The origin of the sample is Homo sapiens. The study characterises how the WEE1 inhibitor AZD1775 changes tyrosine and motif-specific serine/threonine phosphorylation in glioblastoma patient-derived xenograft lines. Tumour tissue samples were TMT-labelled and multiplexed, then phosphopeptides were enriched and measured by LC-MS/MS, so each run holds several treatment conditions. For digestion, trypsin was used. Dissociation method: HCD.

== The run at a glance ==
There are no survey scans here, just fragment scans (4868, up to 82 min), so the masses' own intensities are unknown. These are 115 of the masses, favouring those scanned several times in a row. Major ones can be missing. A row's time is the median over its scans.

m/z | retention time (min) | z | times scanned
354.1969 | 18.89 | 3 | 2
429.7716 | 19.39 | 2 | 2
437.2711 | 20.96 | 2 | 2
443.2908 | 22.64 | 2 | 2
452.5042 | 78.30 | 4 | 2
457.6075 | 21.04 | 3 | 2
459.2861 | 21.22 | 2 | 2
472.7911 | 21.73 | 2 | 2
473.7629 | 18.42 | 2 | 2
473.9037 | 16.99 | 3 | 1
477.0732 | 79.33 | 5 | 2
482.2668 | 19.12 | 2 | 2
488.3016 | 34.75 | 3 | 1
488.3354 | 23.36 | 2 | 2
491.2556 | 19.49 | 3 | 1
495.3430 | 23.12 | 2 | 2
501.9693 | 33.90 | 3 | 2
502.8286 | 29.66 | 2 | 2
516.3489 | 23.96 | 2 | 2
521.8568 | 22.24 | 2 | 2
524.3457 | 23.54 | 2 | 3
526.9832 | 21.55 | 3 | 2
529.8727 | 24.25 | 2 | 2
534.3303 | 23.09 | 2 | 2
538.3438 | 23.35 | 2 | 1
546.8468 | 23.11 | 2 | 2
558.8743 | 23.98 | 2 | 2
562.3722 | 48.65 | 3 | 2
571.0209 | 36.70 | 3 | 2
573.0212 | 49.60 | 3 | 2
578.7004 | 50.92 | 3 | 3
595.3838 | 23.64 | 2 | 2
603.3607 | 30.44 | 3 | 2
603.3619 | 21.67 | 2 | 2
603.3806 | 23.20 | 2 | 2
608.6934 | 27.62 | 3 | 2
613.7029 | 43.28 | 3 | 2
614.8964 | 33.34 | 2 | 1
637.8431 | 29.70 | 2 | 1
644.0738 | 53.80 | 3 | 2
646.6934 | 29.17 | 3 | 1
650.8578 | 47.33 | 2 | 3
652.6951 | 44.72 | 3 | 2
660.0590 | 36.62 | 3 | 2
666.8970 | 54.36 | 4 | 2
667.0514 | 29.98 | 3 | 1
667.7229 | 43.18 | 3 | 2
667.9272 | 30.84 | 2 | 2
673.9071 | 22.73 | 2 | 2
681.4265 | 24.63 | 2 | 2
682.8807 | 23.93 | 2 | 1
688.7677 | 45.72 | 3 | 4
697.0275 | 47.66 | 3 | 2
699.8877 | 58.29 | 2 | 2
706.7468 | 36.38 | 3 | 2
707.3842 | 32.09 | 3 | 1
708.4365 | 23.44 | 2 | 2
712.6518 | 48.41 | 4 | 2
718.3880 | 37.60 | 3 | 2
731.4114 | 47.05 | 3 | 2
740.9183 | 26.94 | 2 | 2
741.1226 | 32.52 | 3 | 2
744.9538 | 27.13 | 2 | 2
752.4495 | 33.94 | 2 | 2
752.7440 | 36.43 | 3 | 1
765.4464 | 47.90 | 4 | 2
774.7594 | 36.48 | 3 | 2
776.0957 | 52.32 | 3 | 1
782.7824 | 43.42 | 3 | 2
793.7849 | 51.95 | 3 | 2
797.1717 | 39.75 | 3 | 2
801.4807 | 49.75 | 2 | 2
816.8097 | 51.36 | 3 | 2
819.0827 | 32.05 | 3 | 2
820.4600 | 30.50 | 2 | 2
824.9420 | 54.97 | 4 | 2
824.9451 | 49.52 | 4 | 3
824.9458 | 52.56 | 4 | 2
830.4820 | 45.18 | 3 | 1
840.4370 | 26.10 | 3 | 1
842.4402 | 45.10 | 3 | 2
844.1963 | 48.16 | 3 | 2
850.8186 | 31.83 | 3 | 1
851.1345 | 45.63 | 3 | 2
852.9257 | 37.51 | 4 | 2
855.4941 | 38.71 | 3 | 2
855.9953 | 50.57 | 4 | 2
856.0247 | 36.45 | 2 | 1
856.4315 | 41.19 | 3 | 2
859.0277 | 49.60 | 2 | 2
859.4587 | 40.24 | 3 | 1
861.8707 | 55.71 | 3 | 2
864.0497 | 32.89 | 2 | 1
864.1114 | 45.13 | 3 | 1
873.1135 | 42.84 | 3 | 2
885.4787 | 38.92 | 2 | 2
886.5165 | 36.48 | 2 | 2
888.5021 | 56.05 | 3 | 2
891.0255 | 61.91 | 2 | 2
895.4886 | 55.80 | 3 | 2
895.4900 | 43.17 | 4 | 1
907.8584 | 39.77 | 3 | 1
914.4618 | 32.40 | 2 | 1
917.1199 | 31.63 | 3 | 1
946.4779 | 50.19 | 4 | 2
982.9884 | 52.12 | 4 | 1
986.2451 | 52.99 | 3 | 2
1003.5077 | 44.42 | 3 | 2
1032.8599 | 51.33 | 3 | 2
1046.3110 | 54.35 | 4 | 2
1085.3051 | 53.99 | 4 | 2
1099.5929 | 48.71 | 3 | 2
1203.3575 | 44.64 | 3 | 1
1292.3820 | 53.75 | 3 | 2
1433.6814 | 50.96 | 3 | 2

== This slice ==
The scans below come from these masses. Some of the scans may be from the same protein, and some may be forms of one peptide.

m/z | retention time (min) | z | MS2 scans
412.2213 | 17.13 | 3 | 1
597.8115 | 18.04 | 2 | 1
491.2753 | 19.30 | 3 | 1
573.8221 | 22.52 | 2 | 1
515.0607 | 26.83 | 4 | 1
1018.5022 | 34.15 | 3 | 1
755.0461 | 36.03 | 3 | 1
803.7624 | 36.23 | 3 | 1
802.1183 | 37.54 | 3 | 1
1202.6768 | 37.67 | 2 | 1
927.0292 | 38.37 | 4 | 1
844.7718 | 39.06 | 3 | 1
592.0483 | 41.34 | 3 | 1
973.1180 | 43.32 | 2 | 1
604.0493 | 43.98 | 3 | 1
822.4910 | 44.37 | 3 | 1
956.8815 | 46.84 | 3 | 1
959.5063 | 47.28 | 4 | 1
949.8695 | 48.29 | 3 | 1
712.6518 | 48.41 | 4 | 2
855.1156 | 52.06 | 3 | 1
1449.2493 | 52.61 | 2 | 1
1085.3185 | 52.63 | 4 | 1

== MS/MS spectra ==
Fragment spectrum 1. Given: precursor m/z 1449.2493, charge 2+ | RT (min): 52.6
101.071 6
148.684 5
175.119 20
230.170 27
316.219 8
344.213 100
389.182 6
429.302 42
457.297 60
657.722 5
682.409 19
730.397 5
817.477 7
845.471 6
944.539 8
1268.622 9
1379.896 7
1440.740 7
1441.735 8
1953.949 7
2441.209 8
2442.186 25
Proposed sequence: (tmt)-NLPQYVSNELLEEAFSVFGQVER
Assignment confidence: strong, 90%
Next best: none
From: Non-POU domain-containing octamer-binding protein (NONO, Q15233)
Ion assignments: 175.119: y1 | 1268.622: y11 | 1953.949: y17 | 2441.209: y21 | 344.213: b1 | 457.297: b2 | 682.409: b4 | 845.471: b5 | 944.539: b6 | 316.219: a1 | 429.302: a2 | 817.477: a5 | 1440.740: precursor-NH3 2+ | 389.182: internal PQY | 101.071: Imm-Q | 230.170: cleaved tag

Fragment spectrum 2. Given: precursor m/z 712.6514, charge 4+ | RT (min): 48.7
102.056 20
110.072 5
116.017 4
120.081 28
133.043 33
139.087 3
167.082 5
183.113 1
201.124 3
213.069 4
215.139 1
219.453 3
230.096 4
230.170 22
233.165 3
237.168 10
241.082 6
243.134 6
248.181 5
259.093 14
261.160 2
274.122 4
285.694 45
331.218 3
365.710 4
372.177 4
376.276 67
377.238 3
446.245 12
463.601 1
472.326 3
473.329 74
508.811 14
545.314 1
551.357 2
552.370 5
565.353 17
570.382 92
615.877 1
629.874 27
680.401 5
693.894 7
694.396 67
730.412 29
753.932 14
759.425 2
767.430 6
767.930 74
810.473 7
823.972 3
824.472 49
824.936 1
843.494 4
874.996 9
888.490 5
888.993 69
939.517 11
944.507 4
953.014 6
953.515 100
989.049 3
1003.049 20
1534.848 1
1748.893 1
Proposed sequence: (tmt)-TDVNK(tmt)IEEFLEEVLC(cam)PPK(tmt)
Assignment confidence: very strong, 99%
Next best: none
From: Chloride intracellular channel protein 4 (CLIC4, Q9Y696)
Ion assignments: 376.276: y1 | 473.329: y2 | 237.168: y2 2+ | 570.382: y3 | 285.694: y3 2+ | 730.412: y4 | 365.710: y4 2+ | 843.494: y5 | 331.218: b1 | 446.245: b2 | 545.314: b3 | 508.811: b5 2+ | 565.353: b6 2+ | 629.874: b7 2+ | 694.396: b8 2+ | 1534.848: b9 | 767.930: b9 2+ | 824.472: b10 2+ | 888.993: b11 2+ | 953.515: b12 2+ | 1003.049: b13 2+ | 552.370: y3-H2O | 944.507: b12-H2O 2+ | 215.139: internal IE-CO | 233.165: internal FL-CO | 241.082: internal EE-H2O | 243.134: internal IE | 259.093: internal EE | 261.160: internal FL | 274.122: internal LC(cam) | 372.177: internal IEE | 102.056: Imm-E | 120.081: Imm-F | 133.043: Imm-C(cam) | 230.170: cleaved tag

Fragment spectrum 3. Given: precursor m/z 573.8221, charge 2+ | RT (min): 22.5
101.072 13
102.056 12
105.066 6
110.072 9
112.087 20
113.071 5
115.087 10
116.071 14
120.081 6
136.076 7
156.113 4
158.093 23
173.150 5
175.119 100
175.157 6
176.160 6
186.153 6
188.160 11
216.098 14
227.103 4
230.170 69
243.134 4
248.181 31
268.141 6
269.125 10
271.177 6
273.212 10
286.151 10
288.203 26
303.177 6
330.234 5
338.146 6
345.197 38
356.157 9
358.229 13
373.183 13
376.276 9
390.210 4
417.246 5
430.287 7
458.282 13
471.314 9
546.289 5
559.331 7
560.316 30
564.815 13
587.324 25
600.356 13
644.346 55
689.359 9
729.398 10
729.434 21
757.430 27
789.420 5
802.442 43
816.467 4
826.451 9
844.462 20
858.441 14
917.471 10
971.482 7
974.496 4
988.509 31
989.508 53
Proposed sequence: (tmt)-DLEGLSQR
Assignment confidence: very strong, 99%
Next best: none
From: Myosin-9 (MYH9, P35579)
Ion assignments: 175.119: y1 | 303.177: y2 | 390.210: y3 | 560.316: y5 | 689.359: y6 | 802.442: y7 | 345.197: b1 | 458.282: b2 | 587.324: b3 | 644.346: b4 | 757.430: b5 | 844.462: b6 | 158.093: y1-NH3 | 286.151: y2-NH3 | 373.183: y3-NH3 | 826.451: b6-H2O | 430.287: a2 | 559.331: a3 | 729.434: a5 | 816.467: a6 | 564.815: precursor-H2O 2+ | 216.098: internal SQ | 243.134: internal LE | 101.072: Imm-Q | 102.056: Imm-E | 112.087: Imm-R-NH3 | 230.170: cleaved tag

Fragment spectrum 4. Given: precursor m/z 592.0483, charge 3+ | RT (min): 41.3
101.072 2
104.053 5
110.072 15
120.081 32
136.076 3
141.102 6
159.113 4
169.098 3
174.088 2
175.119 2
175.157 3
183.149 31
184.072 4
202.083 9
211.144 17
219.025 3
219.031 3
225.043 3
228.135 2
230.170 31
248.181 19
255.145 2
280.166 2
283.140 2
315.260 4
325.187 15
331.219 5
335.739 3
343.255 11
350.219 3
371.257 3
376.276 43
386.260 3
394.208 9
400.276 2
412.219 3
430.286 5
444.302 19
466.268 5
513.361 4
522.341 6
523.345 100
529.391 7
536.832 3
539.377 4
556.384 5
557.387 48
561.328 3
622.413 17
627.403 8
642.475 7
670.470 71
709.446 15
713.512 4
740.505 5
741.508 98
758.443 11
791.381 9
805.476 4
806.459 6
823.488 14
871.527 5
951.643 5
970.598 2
Proposed sequence: (tmt)-LTLLAPLNSVFK(tmt)
Assignment confidence: very strong, 99%
Next best: none
From: Transforming growth factor-beta-induced protein ig-h3 (TGFBI, Q15582)
Ion assignments: 376.276: y1 | 523.345: y2 | 622.413: y3 | 709.446: y4 | 823.488: y5 | 343.255: b1 | 444.302: b2 | 557.387: b3 | 670.470: b4 | 741.508: b5 | 951.643: b7 | 805.476: y5-H2O | 806.459: y5-NH3 | 539.377: b3-H2O | 315.260: a1 | 529.391: a3 | 642.475: a4 | 713.512: a5 | 141.102: internal AP-CO | 169.098: internal AP | 174.088: internal NS-CO | 183.149: internal PL-CO | 184.072: internal NS-H2O | 202.083: internal NS | 211.144: internal PL | 228.135: internal LN | 325.187: internal PLN | 412.219: internal PLNS | 120.081: Imm-F | 230.170: cleaved tag

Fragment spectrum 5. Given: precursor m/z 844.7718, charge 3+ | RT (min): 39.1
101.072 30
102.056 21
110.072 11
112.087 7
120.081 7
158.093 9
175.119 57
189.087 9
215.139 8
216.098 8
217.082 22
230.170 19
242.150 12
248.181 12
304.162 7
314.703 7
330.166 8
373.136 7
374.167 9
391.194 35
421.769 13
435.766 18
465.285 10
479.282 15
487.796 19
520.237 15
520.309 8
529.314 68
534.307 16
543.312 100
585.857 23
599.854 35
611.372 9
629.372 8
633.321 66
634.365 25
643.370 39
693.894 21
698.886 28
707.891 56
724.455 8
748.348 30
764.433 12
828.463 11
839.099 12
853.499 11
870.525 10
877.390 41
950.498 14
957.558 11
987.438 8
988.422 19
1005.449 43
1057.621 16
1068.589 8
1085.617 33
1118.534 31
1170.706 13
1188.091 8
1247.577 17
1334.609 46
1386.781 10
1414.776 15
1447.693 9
Proposed sequence: (tmt)-IRELESQISELQEDLESER
Assignment confidence: very strong, 99%
Next best: none
From: Myosin-9 (MYH9, P35579)
Ion assignments: 175.119: y1 | 304.162: y2 | 391.194: y3 | 520.237: y4 | 633.321: y5 | 748.348: y6 | 877.390: y7 | 1005.449: y8 | 1118.534: y9 | 1247.577: y10 | 1334.609: y11 | 1447.693: y12 | 314.703: b3 2+ | 870.525: b5 | 435.766: b5 2+ | 957.558: b6 | 479.282: b6 2+ | 1085.617: b7 | 543.312: b7 2+ | 599.854: b8 2+ | 643.370: b9 2+ | 1414.776: b10 | 707.891: b10 2+ | 764.433: b11 2+ | 828.463: b12 2+ | 950.498: b14 2+ | 158.093: y1-NH3 | 374.167: y3-NH3 | 987.438: y8-H2O | 988.422: y8-NH3 | 611.372: b3-NH3 | 724.455: b4-NH3 | 853.499: b5-NH3 | 1068.589: b7-NH3 | 534.307: b7-H2O 2+ | 634.365: b9-H2O 2+ | 698.886: b10-H2O 2+ | 1057.621: a7 | 1386.781: a10 | 839.099: precursor-NH3 3+ | 189.087: internal ES-CO | 216.098: internal SQ | 217.082: internal ES | 242.150: internal QI | 330.166: internal LES | 373.136: internal QED | 101.072: Imm-Q | 102.056: Imm-E | 112.087: Imm-R-NH3 | 230.170: cleaved tag

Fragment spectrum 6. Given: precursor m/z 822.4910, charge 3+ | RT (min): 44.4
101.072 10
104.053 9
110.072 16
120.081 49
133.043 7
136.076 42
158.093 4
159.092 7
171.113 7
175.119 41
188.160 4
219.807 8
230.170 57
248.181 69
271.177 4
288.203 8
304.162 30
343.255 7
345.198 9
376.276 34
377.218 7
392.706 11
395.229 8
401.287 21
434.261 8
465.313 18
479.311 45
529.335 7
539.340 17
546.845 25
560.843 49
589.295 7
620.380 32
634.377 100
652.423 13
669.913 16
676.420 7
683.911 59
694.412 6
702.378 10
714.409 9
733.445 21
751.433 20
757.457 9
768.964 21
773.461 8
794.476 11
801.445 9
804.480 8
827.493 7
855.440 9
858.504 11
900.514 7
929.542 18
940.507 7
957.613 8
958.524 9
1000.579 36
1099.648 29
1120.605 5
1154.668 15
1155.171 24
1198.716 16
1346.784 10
Proposed sequence: (tmt)-LK(tmt)QEYFVVAATLQDIIR
Assignment confidence: very strong, 99%
Next best: none
From: Glycogen phosphorylase, brain form (PYGB, P11216) (or a close relative)
Ion assignments: 175.119: y1 | 288.203: y2 | 401.287: y3 | 757.457: y6 | 858.504: y7 | 929.542: y8 | 1000.579: y9 | 1099.648: y10 | 1198.716: y11 | 343.255: b1 | 957.613: b4 | 479.311: b4 2+ | 560.843: b5 2+ | 634.377: b6 2+ | 683.911: b7 2+ | 733.445: b8 2+ | 768.964: b9 2+ | 804.480: b10 2+ | 158.093: y1-NH3 | 271.177: y2-NH3 | 171.113: internal VA | 101.072: Imm-Q | 120.081: Imm-F | 136.076: Imm-Y | 230.170: cleaved tag

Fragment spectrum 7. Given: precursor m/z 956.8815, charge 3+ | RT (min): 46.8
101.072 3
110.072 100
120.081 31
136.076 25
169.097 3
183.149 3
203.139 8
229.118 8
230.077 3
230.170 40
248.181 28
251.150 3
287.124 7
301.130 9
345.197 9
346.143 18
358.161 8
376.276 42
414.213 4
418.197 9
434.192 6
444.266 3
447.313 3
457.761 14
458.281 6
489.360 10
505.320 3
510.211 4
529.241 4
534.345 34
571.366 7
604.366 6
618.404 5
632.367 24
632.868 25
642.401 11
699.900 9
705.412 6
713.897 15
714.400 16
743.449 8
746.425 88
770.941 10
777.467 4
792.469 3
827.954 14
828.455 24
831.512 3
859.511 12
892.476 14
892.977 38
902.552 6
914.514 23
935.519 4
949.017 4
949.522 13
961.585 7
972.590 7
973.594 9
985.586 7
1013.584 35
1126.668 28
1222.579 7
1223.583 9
Proposed sequence: (tmt)-DILATNGVIHYIDELLIPDSAK(tmt)
Assignment confidence: very strong, 99%
Next best: none
From: Transforming growth factor-beta-induced protein ig-h3 (TGFBI, Q15582)
Ion assignments: 376.276: y1 | 447.313: y2 | 534.345: y3 | 746.425: y5 | 859.511: y6 | 972.590: y7 | 345.197: b1 | 458.281: b2 | 571.366: b3 | 642.401: b4 | 743.449: b5 | 914.514: b7 | 1013.584: b8 | 1126.668: b9 | 632.367: b10 2+ | 713.897: b11 2+ | 827.954: b13 2+ | 892.476: b14 2+ | 949.017: b15 2+ | 985.586: a8 | 229.118: internal ID | 251.150: internal IH | 301.130: internal HY | 358.161: internal IDE | 414.213: internal IHY | 529.241: internal HYID | 110.072: Imm-H | 136.076: Imm-Y | 230.170: cleaved tag | 632.868: b10 2+ isotope | 714.400: b11 2+ isotope | 828.455: b13 2+ isotope | 973.594: y7 isotope

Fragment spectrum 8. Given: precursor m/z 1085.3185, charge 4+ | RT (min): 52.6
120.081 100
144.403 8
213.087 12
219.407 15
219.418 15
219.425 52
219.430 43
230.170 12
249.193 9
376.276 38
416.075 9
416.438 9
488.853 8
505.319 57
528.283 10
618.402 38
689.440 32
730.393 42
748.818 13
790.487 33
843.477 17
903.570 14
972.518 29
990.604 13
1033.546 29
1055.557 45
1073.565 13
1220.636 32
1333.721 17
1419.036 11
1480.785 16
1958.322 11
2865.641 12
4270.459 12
Proposed sequence: (tmt)-SLEGNLETFLFPGTENQELVSSLQENLESLTALEK(tmt)
Assignment confidence: strong, 90%
Next best: none
From: Nestin (NES, P48681)
Ion assignments: 376.276: y1 | 505.319: y2 | 618.402: y3 | 689.440: y4 | 790.487: y5 | 903.570: y6 | 990.604: y7 | 730.393: b5 | 843.477: b6 | 972.518: b7 | 1073.565: b8 | 1220.636: b9 | 1333.721: b10 | 1480.785: b11 | 1055.557: b8-H2O | 120.081: Imm-F | 230.170: cleaved tag

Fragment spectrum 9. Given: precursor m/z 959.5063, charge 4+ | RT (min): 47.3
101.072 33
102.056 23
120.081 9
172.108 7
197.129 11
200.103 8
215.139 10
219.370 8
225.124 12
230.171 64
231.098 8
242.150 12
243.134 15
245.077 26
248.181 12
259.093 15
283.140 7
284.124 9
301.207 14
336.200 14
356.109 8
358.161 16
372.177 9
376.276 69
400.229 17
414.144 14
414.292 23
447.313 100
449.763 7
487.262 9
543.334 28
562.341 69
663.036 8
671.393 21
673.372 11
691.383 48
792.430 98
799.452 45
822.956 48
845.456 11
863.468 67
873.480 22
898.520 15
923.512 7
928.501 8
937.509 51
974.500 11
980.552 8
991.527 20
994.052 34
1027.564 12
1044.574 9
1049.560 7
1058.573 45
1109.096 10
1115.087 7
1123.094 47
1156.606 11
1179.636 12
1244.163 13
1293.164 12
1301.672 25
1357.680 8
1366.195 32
Proposed sequence: (tmt)-ALEQQVEEMK(tmt)TQLEELEDELQATEDAK(tmt)
Assignment confidence: very strong, 99%
Next best: none
From: Myosin-9 (MYH9, P35579)
Ion assignments: 376.276: y1 | 447.313: y2 | 562.341: y3 | 691.383: y4 | 792.430: y5 | 863.468: y6 | 991.527: y7 | 301.207: b1 | 414.292: b2 | 543.334: b3 | 671.393: b4 | 799.452: b5 | 898.520: b6 | 1027.564: b7 | 1156.606: b8 | 822.956: b10 2+ | 873.480: b11 2+ | 937.509: b12 2+ | 994.052: b13 2+ | 1058.573: b14 2+ | 1123.094: b15 2+ | 1179.636: b16 2+ | 1244.163: b17 2+ | 1301.672: b18 2+ | 1366.195: b19 2+ | 673.372: y4-H2O | 845.456: y6-H2O | 974.500: y7-NH3 | 487.262: y7-H2O 2+ | 928.501: b12-H2O 2+ | 1049.560: b14-H2O 2+ | 1293.164: b18-NH3 2+ | 1357.680: b19-NH3 2+ | 172.108: internal QA-CO | 200.103: internal QA | 215.139: internal LE-CO | 225.124: internal LE-H2O | 231.098: internal TE | 242.150: internal QL | 243.134: internal LE | 245.077: internal ED | 259.093: internal EE | 358.161: internal VEE | 372.177: internal LEE | 101.072: Imm-Q | 102.056: Imm-E | 230.171: cleaved tag

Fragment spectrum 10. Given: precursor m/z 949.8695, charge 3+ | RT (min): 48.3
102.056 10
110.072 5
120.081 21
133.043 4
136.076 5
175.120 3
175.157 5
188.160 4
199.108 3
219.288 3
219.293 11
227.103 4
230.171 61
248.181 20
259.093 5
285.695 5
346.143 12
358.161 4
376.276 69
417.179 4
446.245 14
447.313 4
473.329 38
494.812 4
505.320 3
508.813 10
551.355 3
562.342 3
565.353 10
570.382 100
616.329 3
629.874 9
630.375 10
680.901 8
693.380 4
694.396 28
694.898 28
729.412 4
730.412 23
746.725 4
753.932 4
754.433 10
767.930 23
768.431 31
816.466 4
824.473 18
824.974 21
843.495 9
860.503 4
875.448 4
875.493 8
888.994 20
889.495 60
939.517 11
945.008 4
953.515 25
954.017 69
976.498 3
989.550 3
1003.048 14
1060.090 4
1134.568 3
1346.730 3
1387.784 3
Same neutral mass as scan 2, in a different charge state and at about the same time. The peaks in common include that scan's b12 2+, b13 2+, y1, y2, y3, y3 2+, y4 and y5.
Proposed sequence: (tmt)-TDVNK(tmt)IEEFLEEVLC(cam)PPK(tmt)
Assignment confidence: very strong, 99%
Next best: none
From: Chloride intracellular channel protein 4 (CLIC4, Q9Y696)
Ion assignments: 376.276: y1 | 473.329: y2 | 570.382: y3 | 285.695: y3 2+ | 730.412: y4 | 843.495: y5 | 768.431: y15 3+ | 446.245: b2 | 508.813: b5 2+ | 565.353: b6 2+ | 629.874: b7 2+ | 1387.784: b8 | 694.396: b8 2+ | 767.930: b9 2+ | 824.473: b10 2+ | 888.994: b11 2+ | 953.515: b12 2+ | 1003.048: b13 2+ | 945.008: b12-NH3 2+ | 259.093: internal EE | 358.161: internal EEV | 102.056: Imm-E | 120.081: Imm-F | 133.043: Imm-C(cam) | 230.171: cleaved tag | 630.375: b7 2+ isotope | 694.898: b8 2+ isotope | 824.974: b10 2+ isotope

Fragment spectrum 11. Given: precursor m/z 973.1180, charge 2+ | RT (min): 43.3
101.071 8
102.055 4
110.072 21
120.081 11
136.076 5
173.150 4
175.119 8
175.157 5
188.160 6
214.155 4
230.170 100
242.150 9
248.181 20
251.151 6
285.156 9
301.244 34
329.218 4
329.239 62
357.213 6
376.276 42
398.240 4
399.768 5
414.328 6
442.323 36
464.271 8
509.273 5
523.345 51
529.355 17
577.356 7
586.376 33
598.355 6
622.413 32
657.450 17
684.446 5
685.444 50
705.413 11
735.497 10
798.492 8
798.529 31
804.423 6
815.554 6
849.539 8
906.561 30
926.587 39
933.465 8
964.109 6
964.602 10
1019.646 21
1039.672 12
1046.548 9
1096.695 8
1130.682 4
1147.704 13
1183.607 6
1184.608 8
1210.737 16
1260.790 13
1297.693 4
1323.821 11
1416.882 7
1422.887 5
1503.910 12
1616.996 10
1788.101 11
Proposed sequence: (tmt)-VISGVLQLGNIVFK(tmt)
Assignment confidence: very strong, 99%
Next best: none
From: Myosin-9 (MYH9, P35579)
Ion assignments: 376.276: y1 | 523.345: y2 | 622.413: y3 | 735.497: y4 | 849.539: y5 | 906.561: y6 | 1019.646: y7 | 1147.704: y8 | 1260.790: y9 | 1416.882: y11 | 1503.910: y12 | 1616.996: y13 | 329.239: b1 | 442.323: b2 | 529.355: b3 | 586.376: b4 | 685.444: b5 | 798.529: b6 | 926.587: b7 | 1039.672: b8 | 1096.695: b9 | 1210.737: b10 | 1323.821: b11 | 1422.887: b12 | 1130.682: y8-NH3 | 301.244: a1 | 414.328: a2 | 657.450: a5 | 964.109: precursor-H2O 2+ | 964.602: precursor-NH3 2+ | 214.155: internal LQ-CO | 242.150: internal LQ | 285.156: internal LGN | 357.213: internal ISGV | 398.240: internal GVLQ | 101.071: Imm-Q | 120.081: Imm-F | 230.170: cleaved tag

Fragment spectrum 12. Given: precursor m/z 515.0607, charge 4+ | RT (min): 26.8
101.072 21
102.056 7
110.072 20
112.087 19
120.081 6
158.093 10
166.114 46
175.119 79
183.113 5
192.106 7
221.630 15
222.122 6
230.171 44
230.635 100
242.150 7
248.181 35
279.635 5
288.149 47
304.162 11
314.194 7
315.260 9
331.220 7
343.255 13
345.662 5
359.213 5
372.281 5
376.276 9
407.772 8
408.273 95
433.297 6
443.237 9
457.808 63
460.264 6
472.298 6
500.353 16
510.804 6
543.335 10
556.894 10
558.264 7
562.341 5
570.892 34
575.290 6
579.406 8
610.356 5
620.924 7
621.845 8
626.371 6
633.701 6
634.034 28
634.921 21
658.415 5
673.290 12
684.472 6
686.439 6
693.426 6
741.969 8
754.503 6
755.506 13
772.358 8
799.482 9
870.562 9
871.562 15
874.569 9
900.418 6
Proposed sequence: (tmt)-LK(tmt)DVLLQVDDERR
Assignment confidence: very strong, 99%
Next best: none
From: Myosin-9 (MYH9, P35579)
Ion assignments: 175.119: y1 | 331.220: y2 | 166.114: y2 2+ | 460.264: y3 | 230.635: y3 2+ | 575.290: y4 | 288.149: y4 2+ | 345.662: y5 2+ | 621.845: y10 2+ | 343.255: b1 | 408.273: b3 2+ | 457.808: b4 2+ | 570.892: b6 2+ | 634.921: b7 2+ | 741.969: b9 2+ | 799.482: b10 2+ | 158.093: y1-NH3 | 314.194: y2-NH3 | 443.237: y3-NH3 | 221.630: y3-H2O 2+ | 222.122: y3-NH3 2+ | 558.264: y4-NH3 | 279.635: y4-NH3 2+ | 673.290: y5-NH3 | 772.358: y6-NH3 | 900.418: y7-NH3 | 315.260: a1 | 510.804: precursor-NH3 4+ | 242.150: internal LQ | 101.072: Imm-Q | 102.056: Imm-E | 112.087: Imm-R-NH3 | 230.171: cleaved tag

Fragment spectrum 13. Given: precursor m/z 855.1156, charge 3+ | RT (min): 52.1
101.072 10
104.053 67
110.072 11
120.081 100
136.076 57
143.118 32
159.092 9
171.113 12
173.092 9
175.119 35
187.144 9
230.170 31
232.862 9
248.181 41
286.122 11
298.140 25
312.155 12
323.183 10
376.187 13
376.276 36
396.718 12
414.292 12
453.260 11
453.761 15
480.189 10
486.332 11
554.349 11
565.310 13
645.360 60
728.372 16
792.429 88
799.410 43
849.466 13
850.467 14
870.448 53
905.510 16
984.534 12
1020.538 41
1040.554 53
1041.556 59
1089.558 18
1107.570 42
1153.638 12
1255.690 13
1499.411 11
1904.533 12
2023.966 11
Proposed sequence: (tmt)-LAAC(cam)FLDSMATLGLAAYGYGIR
Assignment confidence: very strong, 99%
Next best: none
From: Glycogen phosphorylase, brain form (PYGB, P11216) (or a close relative)
Ion assignments: 175.119: y1 | 565.310: y5 | 728.372: y6 | 799.410: y7 | 870.448: y8 | 1040.554: y10 | 1153.638: y11 | 414.292: b2 | 645.360: b4 | 792.429: b5 | 905.510: b6 | 1020.538: b7 | 1107.570: b8 | 1089.558: b8-H2O | 143.118: internal LG-CO | 171.113: internal LG | 173.092: internal AT | 376.187: internal FLD | 104.053: Imm-M | 120.081: Imm-F | 136.076: Imm-Y | 230.170: cleaved tag | 1041.556: y10 isotope

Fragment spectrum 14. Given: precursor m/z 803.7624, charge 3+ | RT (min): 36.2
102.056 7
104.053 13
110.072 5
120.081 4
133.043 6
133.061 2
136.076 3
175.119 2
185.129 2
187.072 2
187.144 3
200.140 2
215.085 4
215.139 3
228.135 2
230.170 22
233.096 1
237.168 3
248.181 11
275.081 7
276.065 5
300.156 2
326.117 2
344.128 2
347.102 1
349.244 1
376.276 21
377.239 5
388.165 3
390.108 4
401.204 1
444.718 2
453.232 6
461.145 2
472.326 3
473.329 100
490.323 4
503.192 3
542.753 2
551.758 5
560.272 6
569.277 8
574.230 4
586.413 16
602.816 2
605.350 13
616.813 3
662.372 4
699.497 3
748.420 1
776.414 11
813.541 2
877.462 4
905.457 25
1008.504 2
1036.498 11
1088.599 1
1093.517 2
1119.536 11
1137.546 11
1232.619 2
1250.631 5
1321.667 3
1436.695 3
Proposed sequence: (tmt)-FLDGNEMTLADC(cam)NLLPK(tmt)
Assignment confidence: very strong, 99%
Next best: none
From: Chloride intracellular channel protein 4 (CLIC4, Q9Y696)
Ion assignments: 376.276: y1 | 473.329: y2 | 237.168: y2 2+ | 586.413: y3 | 699.497: y4 | 813.541: y5 | 1088.599: y7 | 377.239: b1 | 490.323: b2 | 605.350: b3 | 662.372: b4 | 776.414: b5 | 905.457: b6 | 1036.498: b7 | 1137.546: b8 | 1250.631: b9 | 1321.667: b10 | 1436.695: b11 | 1008.504: y16-NH3 2+ | 1119.536: b8-H2O | 1232.619: b9-H2O | 349.244: a1 | 748.420: a5 | 877.462: a6 | 185.129: internal LA | 187.072: internal AD | 187.144: internal TL-CO | 200.140: internal NL-CO | 215.085: internal MT-H2O | 215.139: internal TL | 228.135: internal NL | 233.096: internal MT | 275.081: internal C(cam)N | 276.065: internal DC(cam) | 300.156: internal LAD | 347.102: internal ADC(cam) | 388.165: internal C(cam)NL | 390.108: internal DC(cam)N | 401.204: internal TLAD | 461.145: internal ADC(cam)N | 503.192: internal DC(cam)NL | 102.056: Imm-E | 104.053: Imm-M | 120.081: Imm-F | 133.043: Imm-C(cam) | 230.170: cleaved tag

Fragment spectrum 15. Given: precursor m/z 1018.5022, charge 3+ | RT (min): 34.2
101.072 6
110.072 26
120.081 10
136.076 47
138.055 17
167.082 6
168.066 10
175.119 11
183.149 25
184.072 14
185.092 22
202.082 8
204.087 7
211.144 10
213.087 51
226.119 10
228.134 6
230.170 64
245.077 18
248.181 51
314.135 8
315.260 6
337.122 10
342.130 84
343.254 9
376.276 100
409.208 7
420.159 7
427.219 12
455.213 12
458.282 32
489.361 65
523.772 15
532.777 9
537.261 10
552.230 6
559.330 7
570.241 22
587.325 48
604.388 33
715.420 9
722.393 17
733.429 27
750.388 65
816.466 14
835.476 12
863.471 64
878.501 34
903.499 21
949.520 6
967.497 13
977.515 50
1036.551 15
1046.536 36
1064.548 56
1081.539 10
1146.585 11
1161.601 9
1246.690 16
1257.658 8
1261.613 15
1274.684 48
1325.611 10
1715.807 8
Proposed sequence: (tmt)-LDEYLNSPLPDEIDENSM(ox)EDIK(tmt)
Assignment confidence: very strong, 99%
Next best: none
From: Chloride intracellular channel protein 4 (CLIC4, Q9Y696)
Ion assignments: 376.276: y1 | 489.361: y2 | 604.388: y3 | 733.429: y4 | 967.497: y6 | 1081.539: y7 | 1325.611: y9 | 343.254: b1 | 458.282: b2 | 587.325: b3 | 750.388: b4 | 863.471: b5 | 977.515: b6 | 1064.548: b7 | 1161.601: b8 | 1274.684: b9 | 715.420: y4-H2O | 816.466: y5-CH4SO | 903.499: y6-CH4SO | 1146.585: y8-CH4SO | 1261.613: y9-CH4SO | 1046.536: b7-H2O | 1257.658: b9-NH3 | 315.260: a1 | 559.330: a3 | 722.393: a4 | 835.476: a5 | 949.520: a6 | 1036.551: a7 | 1246.690: a9 | 167.082: internal SP-H2O | 183.149: internal PL-CO | 184.072: internal NS-H2O | 185.092: internal SP | 202.082: internal NS | 211.144: internal PL | 213.087: internal PD | 228.134: internal LN | 245.077: internal DE | 342.130: internal PDE | 455.213: internal LPDE | 570.241: internal PDEID | 136.076: Imm-Y | 230.170: cleaved tag

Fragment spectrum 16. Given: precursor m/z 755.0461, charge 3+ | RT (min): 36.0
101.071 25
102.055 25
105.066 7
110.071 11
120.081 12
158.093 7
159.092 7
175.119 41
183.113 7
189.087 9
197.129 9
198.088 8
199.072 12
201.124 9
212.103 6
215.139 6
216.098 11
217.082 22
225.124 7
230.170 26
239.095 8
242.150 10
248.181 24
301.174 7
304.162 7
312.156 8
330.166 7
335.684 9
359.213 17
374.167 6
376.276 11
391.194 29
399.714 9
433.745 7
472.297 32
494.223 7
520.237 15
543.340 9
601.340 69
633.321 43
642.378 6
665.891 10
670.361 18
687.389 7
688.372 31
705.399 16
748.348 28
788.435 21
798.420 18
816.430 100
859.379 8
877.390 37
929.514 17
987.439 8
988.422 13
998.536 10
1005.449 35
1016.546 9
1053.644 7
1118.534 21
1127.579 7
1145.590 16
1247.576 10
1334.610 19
Relative to scan 5, the neutral mass is about 269.18 Da lighter. Shared peaks include that scan's y4, y5, y6, y7, y8, y9, y10 and y11. Shifted by that mass: that scan's b5 to 601.340 (b3 here), b6 to 688.372 (b4 here), b7 to 816.430 (b5 here), b10 to 1145.590 (b8 here).
Proposed sequence: (tmt)-ELESQISELQEDLESER
Assignment confidence: very strong, 99%
Next best: none
From: Myosin-9 (MYH9, P35579)
Ion assignments: 175.119: y1 | 304.162: y2 | 391.194: y3 | 520.237: y4 | 633.321: y5 | 748.348: y6 | 877.390: y7 | 1005.449: y8 | 1118.534: y9 | 1247.576: y10 | 1334.610: y11 | 359.213: b1 | 472.297: b2 | 601.340: b3 | 688.372: b4 | 816.430: b5 | 929.514: b6 | 1016.546: b7 | 1145.590: b8 | 158.093: y1-NH3 | 374.167: y3-NH3 | 859.379: y7-H2O | 987.439: y8-H2O | 988.422: y8-NH3 | 494.223: y8-H2O 2+ | 670.361: b4-H2O | 798.420: b5-H2O | 998.536: b7-H2O | 1127.579: b8-H2O | 788.435: a5 | 183.113: internal IS-H2O | 189.087: internal ES-CO | 198.088: internal SQ-H2O | 199.072: internal ES-H2O | 201.124: internal IS | 216.098: internal SQ | 217.082: internal ES | 242.150: internal QI | 312.156: internal LES-H2O | 330.166: internal LES | 101.071: Imm-Q | 102.055: Imm-E | 230.170: cleaved tag

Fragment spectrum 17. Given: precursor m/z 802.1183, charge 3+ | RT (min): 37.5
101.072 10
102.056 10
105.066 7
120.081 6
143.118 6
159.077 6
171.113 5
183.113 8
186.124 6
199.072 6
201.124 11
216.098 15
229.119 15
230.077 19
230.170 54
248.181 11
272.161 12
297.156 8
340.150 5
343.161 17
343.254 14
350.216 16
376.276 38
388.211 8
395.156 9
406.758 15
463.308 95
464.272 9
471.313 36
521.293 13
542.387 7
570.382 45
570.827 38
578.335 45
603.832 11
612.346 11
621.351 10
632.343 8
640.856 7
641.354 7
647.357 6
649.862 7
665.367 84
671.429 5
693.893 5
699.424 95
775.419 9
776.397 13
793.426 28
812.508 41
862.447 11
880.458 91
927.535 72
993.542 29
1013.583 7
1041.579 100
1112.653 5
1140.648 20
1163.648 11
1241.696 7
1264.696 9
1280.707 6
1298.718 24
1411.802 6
Proposed sequence: (tmt)-LQVELDNVTGLLSQSDSK(tmt)
Assignment confidence: very strong, 99%
Next best: none
From: Myosin-9 (MYH9, P35579)
Ion assignments: 376.276: y1 | 463.308: y2 | 578.335: y3 | 665.367: y4 | 793.426: y5 | 880.458: y6 | 993.542: y7 | 1163.648: y9 | 1264.696: y10 | 343.254: b1 | 471.313: b2 | 570.382: b3 | 699.424: b4 | 812.508: b5 | 927.535: b6 | 1041.579: b7 | 1140.648: b8 | 1241.696: b9 | 1298.718: b10 | 1411.802: b11 | 647.357: y4-H2O | 775.419: y5-H2O | 776.397: y5-NH3 | 388.211: y5-H2O 2+ | 862.447: y6-H2O | 1280.707: b10-H2O | 542.387: a3 | 671.429: a4 | 1013.583: a7 | 1112.653: a8 | 143.118: internal GL-CO | 159.077: internal TG | 171.113: internal GL | 183.113: internal VT-H2O | 201.124: internal VT | 216.098: internal SQ | 229.119: internal VE | 230.077: internal DN | 272.161: internal TGL | 343.161: internal LDN | 101.072: Imm-Q | 102.056: Imm-E | 230.170: cleaved tag

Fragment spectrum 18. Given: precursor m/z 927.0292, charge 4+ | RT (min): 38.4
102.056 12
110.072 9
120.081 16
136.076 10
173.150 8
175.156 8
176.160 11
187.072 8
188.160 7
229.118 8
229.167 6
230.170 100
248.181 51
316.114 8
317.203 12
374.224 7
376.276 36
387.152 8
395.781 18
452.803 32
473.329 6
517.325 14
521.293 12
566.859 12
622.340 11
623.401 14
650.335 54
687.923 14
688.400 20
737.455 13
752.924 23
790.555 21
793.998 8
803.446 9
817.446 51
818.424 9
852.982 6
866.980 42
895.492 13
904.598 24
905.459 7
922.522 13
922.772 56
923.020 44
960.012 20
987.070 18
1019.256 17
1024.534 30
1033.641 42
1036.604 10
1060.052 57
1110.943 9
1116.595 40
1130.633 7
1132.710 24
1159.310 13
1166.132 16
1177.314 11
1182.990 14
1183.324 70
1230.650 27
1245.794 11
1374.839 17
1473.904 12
Proposed sequence: (tmt)-SGFEPASLK(tmt)EEVGEEAIVELVENGK(tmt)K(tmt)
Assignment confidence: very strong, 99%
Next best: none
From: Myosin-9 (MYH9, P35579)
Ion assignments: 376.276: y1 | 790.555: y3 | 395.781: y3 2+ | 904.598: y4 | 452.803: y4 2+ | 1033.641: y5 | 517.325: y5 2+ | 1132.710: y6 | 566.859: y6 2+ | 1245.794: y7 | 623.401: y7 2+ | 1374.839: y8 | 687.923: y8 2+ | 1473.904: y9 | 737.455: y9 2+ | 793.998: y10 2+ | 987.070: y14 2+ | 1036.604: y15 2+ | 1019.256: y22 3+ | 317.203: b1 | 374.224: b2 | 521.293: b3 | 650.335: b4 | 818.424: b6 | 905.459: b7 | 688.400: b9 2+ | 752.924: b10 2+ | 817.446: b11 2+ | 866.980: b12 2+ | 895.492: b13 2+ | 960.012: b14 2+ | 1024.534: b15 2+ | 1060.052: b16 2+ | 1116.595: b17 2+ | 1166.132: b18 2+ | 1230.650: b19 2+ | 622.340: a4 | 922.522: precursor-H2O 4+ | 922.772: precursor-NH3 4+ | 187.072: internal GE | 229.118: internal EV | 316.114: internal GEE | 387.152: internal GEEA | 102.056: Imm-E | 120.081: Imm-F | 230.170: cleaved tag | 923.020: precursor-NH3 4+ isotope

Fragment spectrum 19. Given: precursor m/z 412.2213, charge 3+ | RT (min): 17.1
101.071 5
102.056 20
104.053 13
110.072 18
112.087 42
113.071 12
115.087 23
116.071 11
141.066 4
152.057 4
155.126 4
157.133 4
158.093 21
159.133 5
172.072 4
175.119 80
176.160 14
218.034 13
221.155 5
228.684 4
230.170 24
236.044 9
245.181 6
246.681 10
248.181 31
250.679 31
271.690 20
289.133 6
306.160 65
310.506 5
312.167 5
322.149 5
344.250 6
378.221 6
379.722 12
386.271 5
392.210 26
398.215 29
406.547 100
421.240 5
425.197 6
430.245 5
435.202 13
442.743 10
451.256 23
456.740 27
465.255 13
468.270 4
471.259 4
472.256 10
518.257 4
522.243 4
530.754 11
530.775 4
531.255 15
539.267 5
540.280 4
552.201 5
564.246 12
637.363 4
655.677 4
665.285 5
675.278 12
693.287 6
Proposed sequence: (tmt)-RREEEMR
Assignment confidence: strong, 90%
Next best: none
From: Non-POU domain-containing octamer-binding protein (NONO, Q15233)
Ion assignments: 175.119: y1 | 306.160: y2 | 435.202: y3 | 564.246: y4 | 693.287: y5 | 425.197: y6 2+ | 386.271: b1 | 271.690: b2 2+ | 465.255: b5 2+ | 530.775: b6 2+ | 158.093: y1-NH3 | 289.133: y2-NH3 | 675.278: y5-H2O | 456.740: b5-NH3 2+ | 406.547: precursor-NH3 3+ | 102.056: Imm-E | 104.053: Imm-M | 112.087: Imm-R-NH3 | 230.170: cleaved tag

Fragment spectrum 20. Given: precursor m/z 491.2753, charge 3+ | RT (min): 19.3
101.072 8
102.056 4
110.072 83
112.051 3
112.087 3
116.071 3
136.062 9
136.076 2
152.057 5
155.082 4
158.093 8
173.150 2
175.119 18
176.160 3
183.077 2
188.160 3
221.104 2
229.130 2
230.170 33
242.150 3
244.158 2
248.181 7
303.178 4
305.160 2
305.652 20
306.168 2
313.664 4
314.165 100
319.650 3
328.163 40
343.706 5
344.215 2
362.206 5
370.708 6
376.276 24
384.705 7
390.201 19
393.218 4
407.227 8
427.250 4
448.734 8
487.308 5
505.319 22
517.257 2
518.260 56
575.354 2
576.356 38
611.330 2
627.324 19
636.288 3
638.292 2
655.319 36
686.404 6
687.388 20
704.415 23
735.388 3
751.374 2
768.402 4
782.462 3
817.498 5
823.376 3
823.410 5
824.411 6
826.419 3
Proposed sequence: (tmt)-C(cam)QHLQAEK(tmt)
Assignment confidence: very strong, 99%
Next best: none
From: Myosin-9 (MYH9, P35579)
Ion assignments: 376.276: y1 | 505.319: y2 | 576.356: y3 | 704.415: y4 | 817.498: y5 | 390.201: b1 | 518.260: b2 | 655.319: b3 | 328.163: b3 2+ | 768.402: b4 | 384.705: b4 2+ | 448.734: b5 2+ | 487.308: y2-H2O | 244.158: y2-H2O 2+ | 686.404: y4-H2O | 687.388: y4-NH3 | 343.706: y4-H2O 2+ | 638.292: b3-NH3 | 319.650: b3-NH3 2+ | 751.374: b4-NH3 | 362.206: a1 | 627.324: a3 | 242.150: internal LQ | 101.072: Imm-Q | 102.056: Imm-E | 110.072: Imm-H | 230.170: cleaved tag

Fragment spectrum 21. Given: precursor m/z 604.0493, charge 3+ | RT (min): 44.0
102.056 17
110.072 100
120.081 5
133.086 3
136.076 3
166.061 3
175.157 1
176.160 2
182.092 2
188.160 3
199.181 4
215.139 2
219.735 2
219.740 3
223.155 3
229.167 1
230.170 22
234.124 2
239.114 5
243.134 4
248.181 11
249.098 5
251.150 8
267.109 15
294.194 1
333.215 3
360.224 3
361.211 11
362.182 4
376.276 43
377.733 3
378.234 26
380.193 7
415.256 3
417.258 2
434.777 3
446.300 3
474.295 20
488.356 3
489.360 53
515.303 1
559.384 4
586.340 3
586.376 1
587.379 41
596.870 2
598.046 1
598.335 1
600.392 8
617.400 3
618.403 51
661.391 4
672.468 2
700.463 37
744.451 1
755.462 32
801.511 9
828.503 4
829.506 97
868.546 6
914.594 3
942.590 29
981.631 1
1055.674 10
Proposed sequence: (tmt)-MLLLEILHEIK(tmt)
Assignment confidence: very strong, 99%
Next best: none
From: ERO1-like protein alpha (ERO1A, Q96HE7)
Ion assignments: 376.276: y1 | 489.360: y2 | 618.403: y3 | 755.462: y4 | 378.234: y4 2+ | 868.546: y5 | 434.777: y5 2+ | 981.631: y6 | 361.211: b1 | 474.295: b2 | 587.379: b3 | 700.463: b4 | 829.506: b5 | 942.590: b6 | 1055.674: b7 | 596.870: b8 2+ | 661.391: b9 2+ | 600.392: y3-H2O | 333.215: a1 | 446.300: a2 | 559.384: a3 | 672.468: a4 | 801.511: a5 | 914.594: a6 | 598.046: precursor-H2O 3+ | 215.139: internal LE-CO | 223.155: internal LH-CO | 239.114: internal HE-CO | 243.134: internal LE | 249.098: internal HE-H2O | 251.150: internal LH | 267.109: internal HE | 362.182: internal LHE-H2O | 380.193: internal LHE | 102.056: Imm-E | 110.072: Imm-H | 230.170: cleaved tag

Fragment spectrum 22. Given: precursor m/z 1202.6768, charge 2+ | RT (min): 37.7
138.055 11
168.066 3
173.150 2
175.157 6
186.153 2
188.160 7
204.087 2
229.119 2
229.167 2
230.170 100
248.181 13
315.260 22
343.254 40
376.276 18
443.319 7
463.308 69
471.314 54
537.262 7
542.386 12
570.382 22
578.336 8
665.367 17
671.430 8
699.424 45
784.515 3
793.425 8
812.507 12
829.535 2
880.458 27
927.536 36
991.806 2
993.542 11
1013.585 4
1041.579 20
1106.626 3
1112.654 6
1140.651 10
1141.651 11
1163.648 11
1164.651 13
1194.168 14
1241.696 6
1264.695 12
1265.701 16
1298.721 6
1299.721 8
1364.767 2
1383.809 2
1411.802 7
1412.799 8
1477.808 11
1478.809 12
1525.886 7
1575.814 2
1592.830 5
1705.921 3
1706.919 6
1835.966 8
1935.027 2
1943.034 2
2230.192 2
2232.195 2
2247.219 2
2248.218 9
The same neutral mass as scan 17, at another charge and at about the same time. Shared peaks include scan 17's y2, y3, y4, y5, y6, y7, y9 and y10.
Proposed sequence: (tmt)-LQVELDNVTGLLSQSDSK(tmt)
Assignment confidence: very strong, 99%
Next best: none
From: Myosin-9 (MYH9, P35579)
Ion assignments: 376.276: y1 | 463.308: y2 | 578.336: y3 | 665.367: y4 | 793.425: y5 | 880.458: y6 | 993.542: y7 | 1106.626: y8 | 1163.648: y9 | 1264.695: y10 | 1477.808: y12 | 1592.830: y13 | 1705.921: y14 | 343.254: b1 | 471.314: b2 | 570.382: b3 | 699.424: b4 | 812.507: b5 | 927.536: b6 | 1041.579: b7 | 1140.651: b8 | 1241.696: b9 | 1298.721: b10 | 1411.802: b11 | 1575.814: y13-NH3 | 315.260: a1 | 443.319: a2 | 542.386: a3 | 671.430: a4 | 784.515: a5 | 1013.585: a7 | 1112.654: a8 | 1383.809: a11 | 1194.168: precursor-NH3 2+ | 229.119: internal VE | 230.170: cleaved tag | 1141.651: b8 isotope | 1164.651: y9 isotope | 1265.701: y10 isotope | 1299.721: b10 isotope | 1412.799: b11 isotope | 1478.809: y12 isotope

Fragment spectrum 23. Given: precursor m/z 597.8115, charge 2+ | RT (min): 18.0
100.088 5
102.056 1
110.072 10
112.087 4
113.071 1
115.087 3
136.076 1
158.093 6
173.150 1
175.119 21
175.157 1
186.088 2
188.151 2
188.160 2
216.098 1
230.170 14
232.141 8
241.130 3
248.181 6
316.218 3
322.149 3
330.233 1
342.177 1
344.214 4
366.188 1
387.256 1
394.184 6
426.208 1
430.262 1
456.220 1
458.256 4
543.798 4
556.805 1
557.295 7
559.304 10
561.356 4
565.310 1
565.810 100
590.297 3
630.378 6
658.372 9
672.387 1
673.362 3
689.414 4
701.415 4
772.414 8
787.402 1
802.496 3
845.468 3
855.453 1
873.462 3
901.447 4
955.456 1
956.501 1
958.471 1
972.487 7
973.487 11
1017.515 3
Proposed sequence: (tmt)-NNTVNTM(ox)R
Assignment confidence: very strong, 99%
Next best: none
From: Glycogen phosphorylase, brain form (PYGB, P11216) (or a close relative)
Ion assignments: 175.119: y1 | 426.208: y7 2+ | 344.214: b1 | 458.256: b2 | 559.304: b3 | 658.372: b4 | 772.414: b5 | 873.462: b6 | 158.093: y1-NH3 | 673.362: y6-CH4SO | 787.402: y7-CH4SO | 855.453: b6-H2O | 956.501: b7-CH4SO | 316.218: a1 | 430.262: a2 | 630.378: a4 | 845.468: a6 | 565.810: precursor-CH4SO 2+ | 112.087: Imm-R-NH3 | 230.170: cleaved tag

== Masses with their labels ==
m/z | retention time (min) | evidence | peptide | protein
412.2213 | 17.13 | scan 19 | (tmt)-RREEEMR | NONO
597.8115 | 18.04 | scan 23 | (tmt)-NNTVNTM(ox)R | PYGB (or a close relative)
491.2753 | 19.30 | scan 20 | (tmt)-C(cam)QHLQAEK(tmt) | MYH9
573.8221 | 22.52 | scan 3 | (tmt)-DLEGLSQR | MYH9
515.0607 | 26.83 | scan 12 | (tmt)-LK(tmt)DVLLQVDDERR | MYH9
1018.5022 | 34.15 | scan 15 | (tmt)-LDEYLNSPLPDEIDENSM(ox)EDIK(tmt) | CLIC4
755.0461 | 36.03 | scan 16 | (tmt)-ELESQISELQEDLESER | MYH9
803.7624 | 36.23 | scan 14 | (tmt)-FLDGNEMTLADC(cam)NLLPK(tmt) | CLIC4
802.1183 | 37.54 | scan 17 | (tmt)-LQVELDNVTGLLSQSDSK(tmt) | MYH9
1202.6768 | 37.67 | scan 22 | (tmt)-LQVELDNVTGLLSQSDSK(tmt) | MYH9
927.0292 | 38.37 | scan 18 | (tmt)-SGFEPASLK(tmt)EEVGEEAIVELVENGK(tmt)K(tmt) | MYH9
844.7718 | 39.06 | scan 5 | (tmt)-IRELESQISELQEDLESER | MYH9
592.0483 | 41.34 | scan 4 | (tmt)-LTLLAPLNSVFK(tmt) | TGFBI
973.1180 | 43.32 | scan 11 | (tmt)-VISGVLQLGNIVFK(tmt) | MYH9
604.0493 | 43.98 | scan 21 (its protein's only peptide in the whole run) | (tmt)-MLLLEILHEIK(tmt) | ERO1A (rests on one peptide)
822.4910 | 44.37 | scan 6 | (tmt)-LK(tmt)QEYFVVAATLQDIIR | PYGB (or a close relative)
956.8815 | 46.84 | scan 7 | (tmt)-DILATNGVIHYIDELLIPDSAK(tmt) | TGFBI
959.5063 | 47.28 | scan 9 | (tmt)-ALEQQVEEMK(tmt)TQLEELEDELQATEDAK(tmt) | MYH9
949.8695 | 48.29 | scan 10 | (tmt)-TDVNK(tmt)IEEFLEEVLC(cam)PPK(tmt) | CLIC4
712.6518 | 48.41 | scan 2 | (tmt)-TDVNK(tmt)IEEFLEEVLC(cam)PPK(tmt) | CLIC4
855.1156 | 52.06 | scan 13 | (tmt)-LAAC(cam)FLDSMATLGLAAYGYGIR | PYGB (or a close relative)
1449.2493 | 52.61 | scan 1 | (tmt)-NLPQYVSNELLEEAFSVFGQVER | NONO
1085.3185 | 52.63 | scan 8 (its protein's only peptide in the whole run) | (tmt)-SLEGNLETFLFPGTENQELVSSLQENLESLTALEK(tmt) | NES (rests on one peptide)

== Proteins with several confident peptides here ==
- Scans 1 and 19: 2 peptides of Non-POU domain-containing octamer-binding protein (NONO, Q15233). These scans cover residues 154-176 and 350-356 of its 471 residues.
- Scans 2, 10, 14 and 15: 3 peptides of Chloride intracellular channel protein 4 (CLIC4, Q9Y696). These scans cover residues 86-103, 151-172 and 178-194 of its 253 residues.
- Scans 3, 5, 9, 11, 12, 16, 17, 18, 20 and 22: 9 peptides of Myosin-9 (MYH9, P35579). These scans cover residues 39-64, 342-355, 931-938, 1106-1124, 1278-1295, 1393-1400, 1529-1555 and 1844-1856 of its 1960 residues.
- Scans 4 and 7: 2 peptides of Transforming growth factor-beta-induced protein ig-h3 (TGFBI, Q15582). These scans cover residues 356-377 and 410-421 of its 683 residues.
- Scans 6, 13 and 23: 3 peptides of Glycogen phosphorylase, brain form (PYGB, P11216). These scans cover residues 140-161, 236-243 and 294-310 of its 843 residues. Each could also come from a close relative.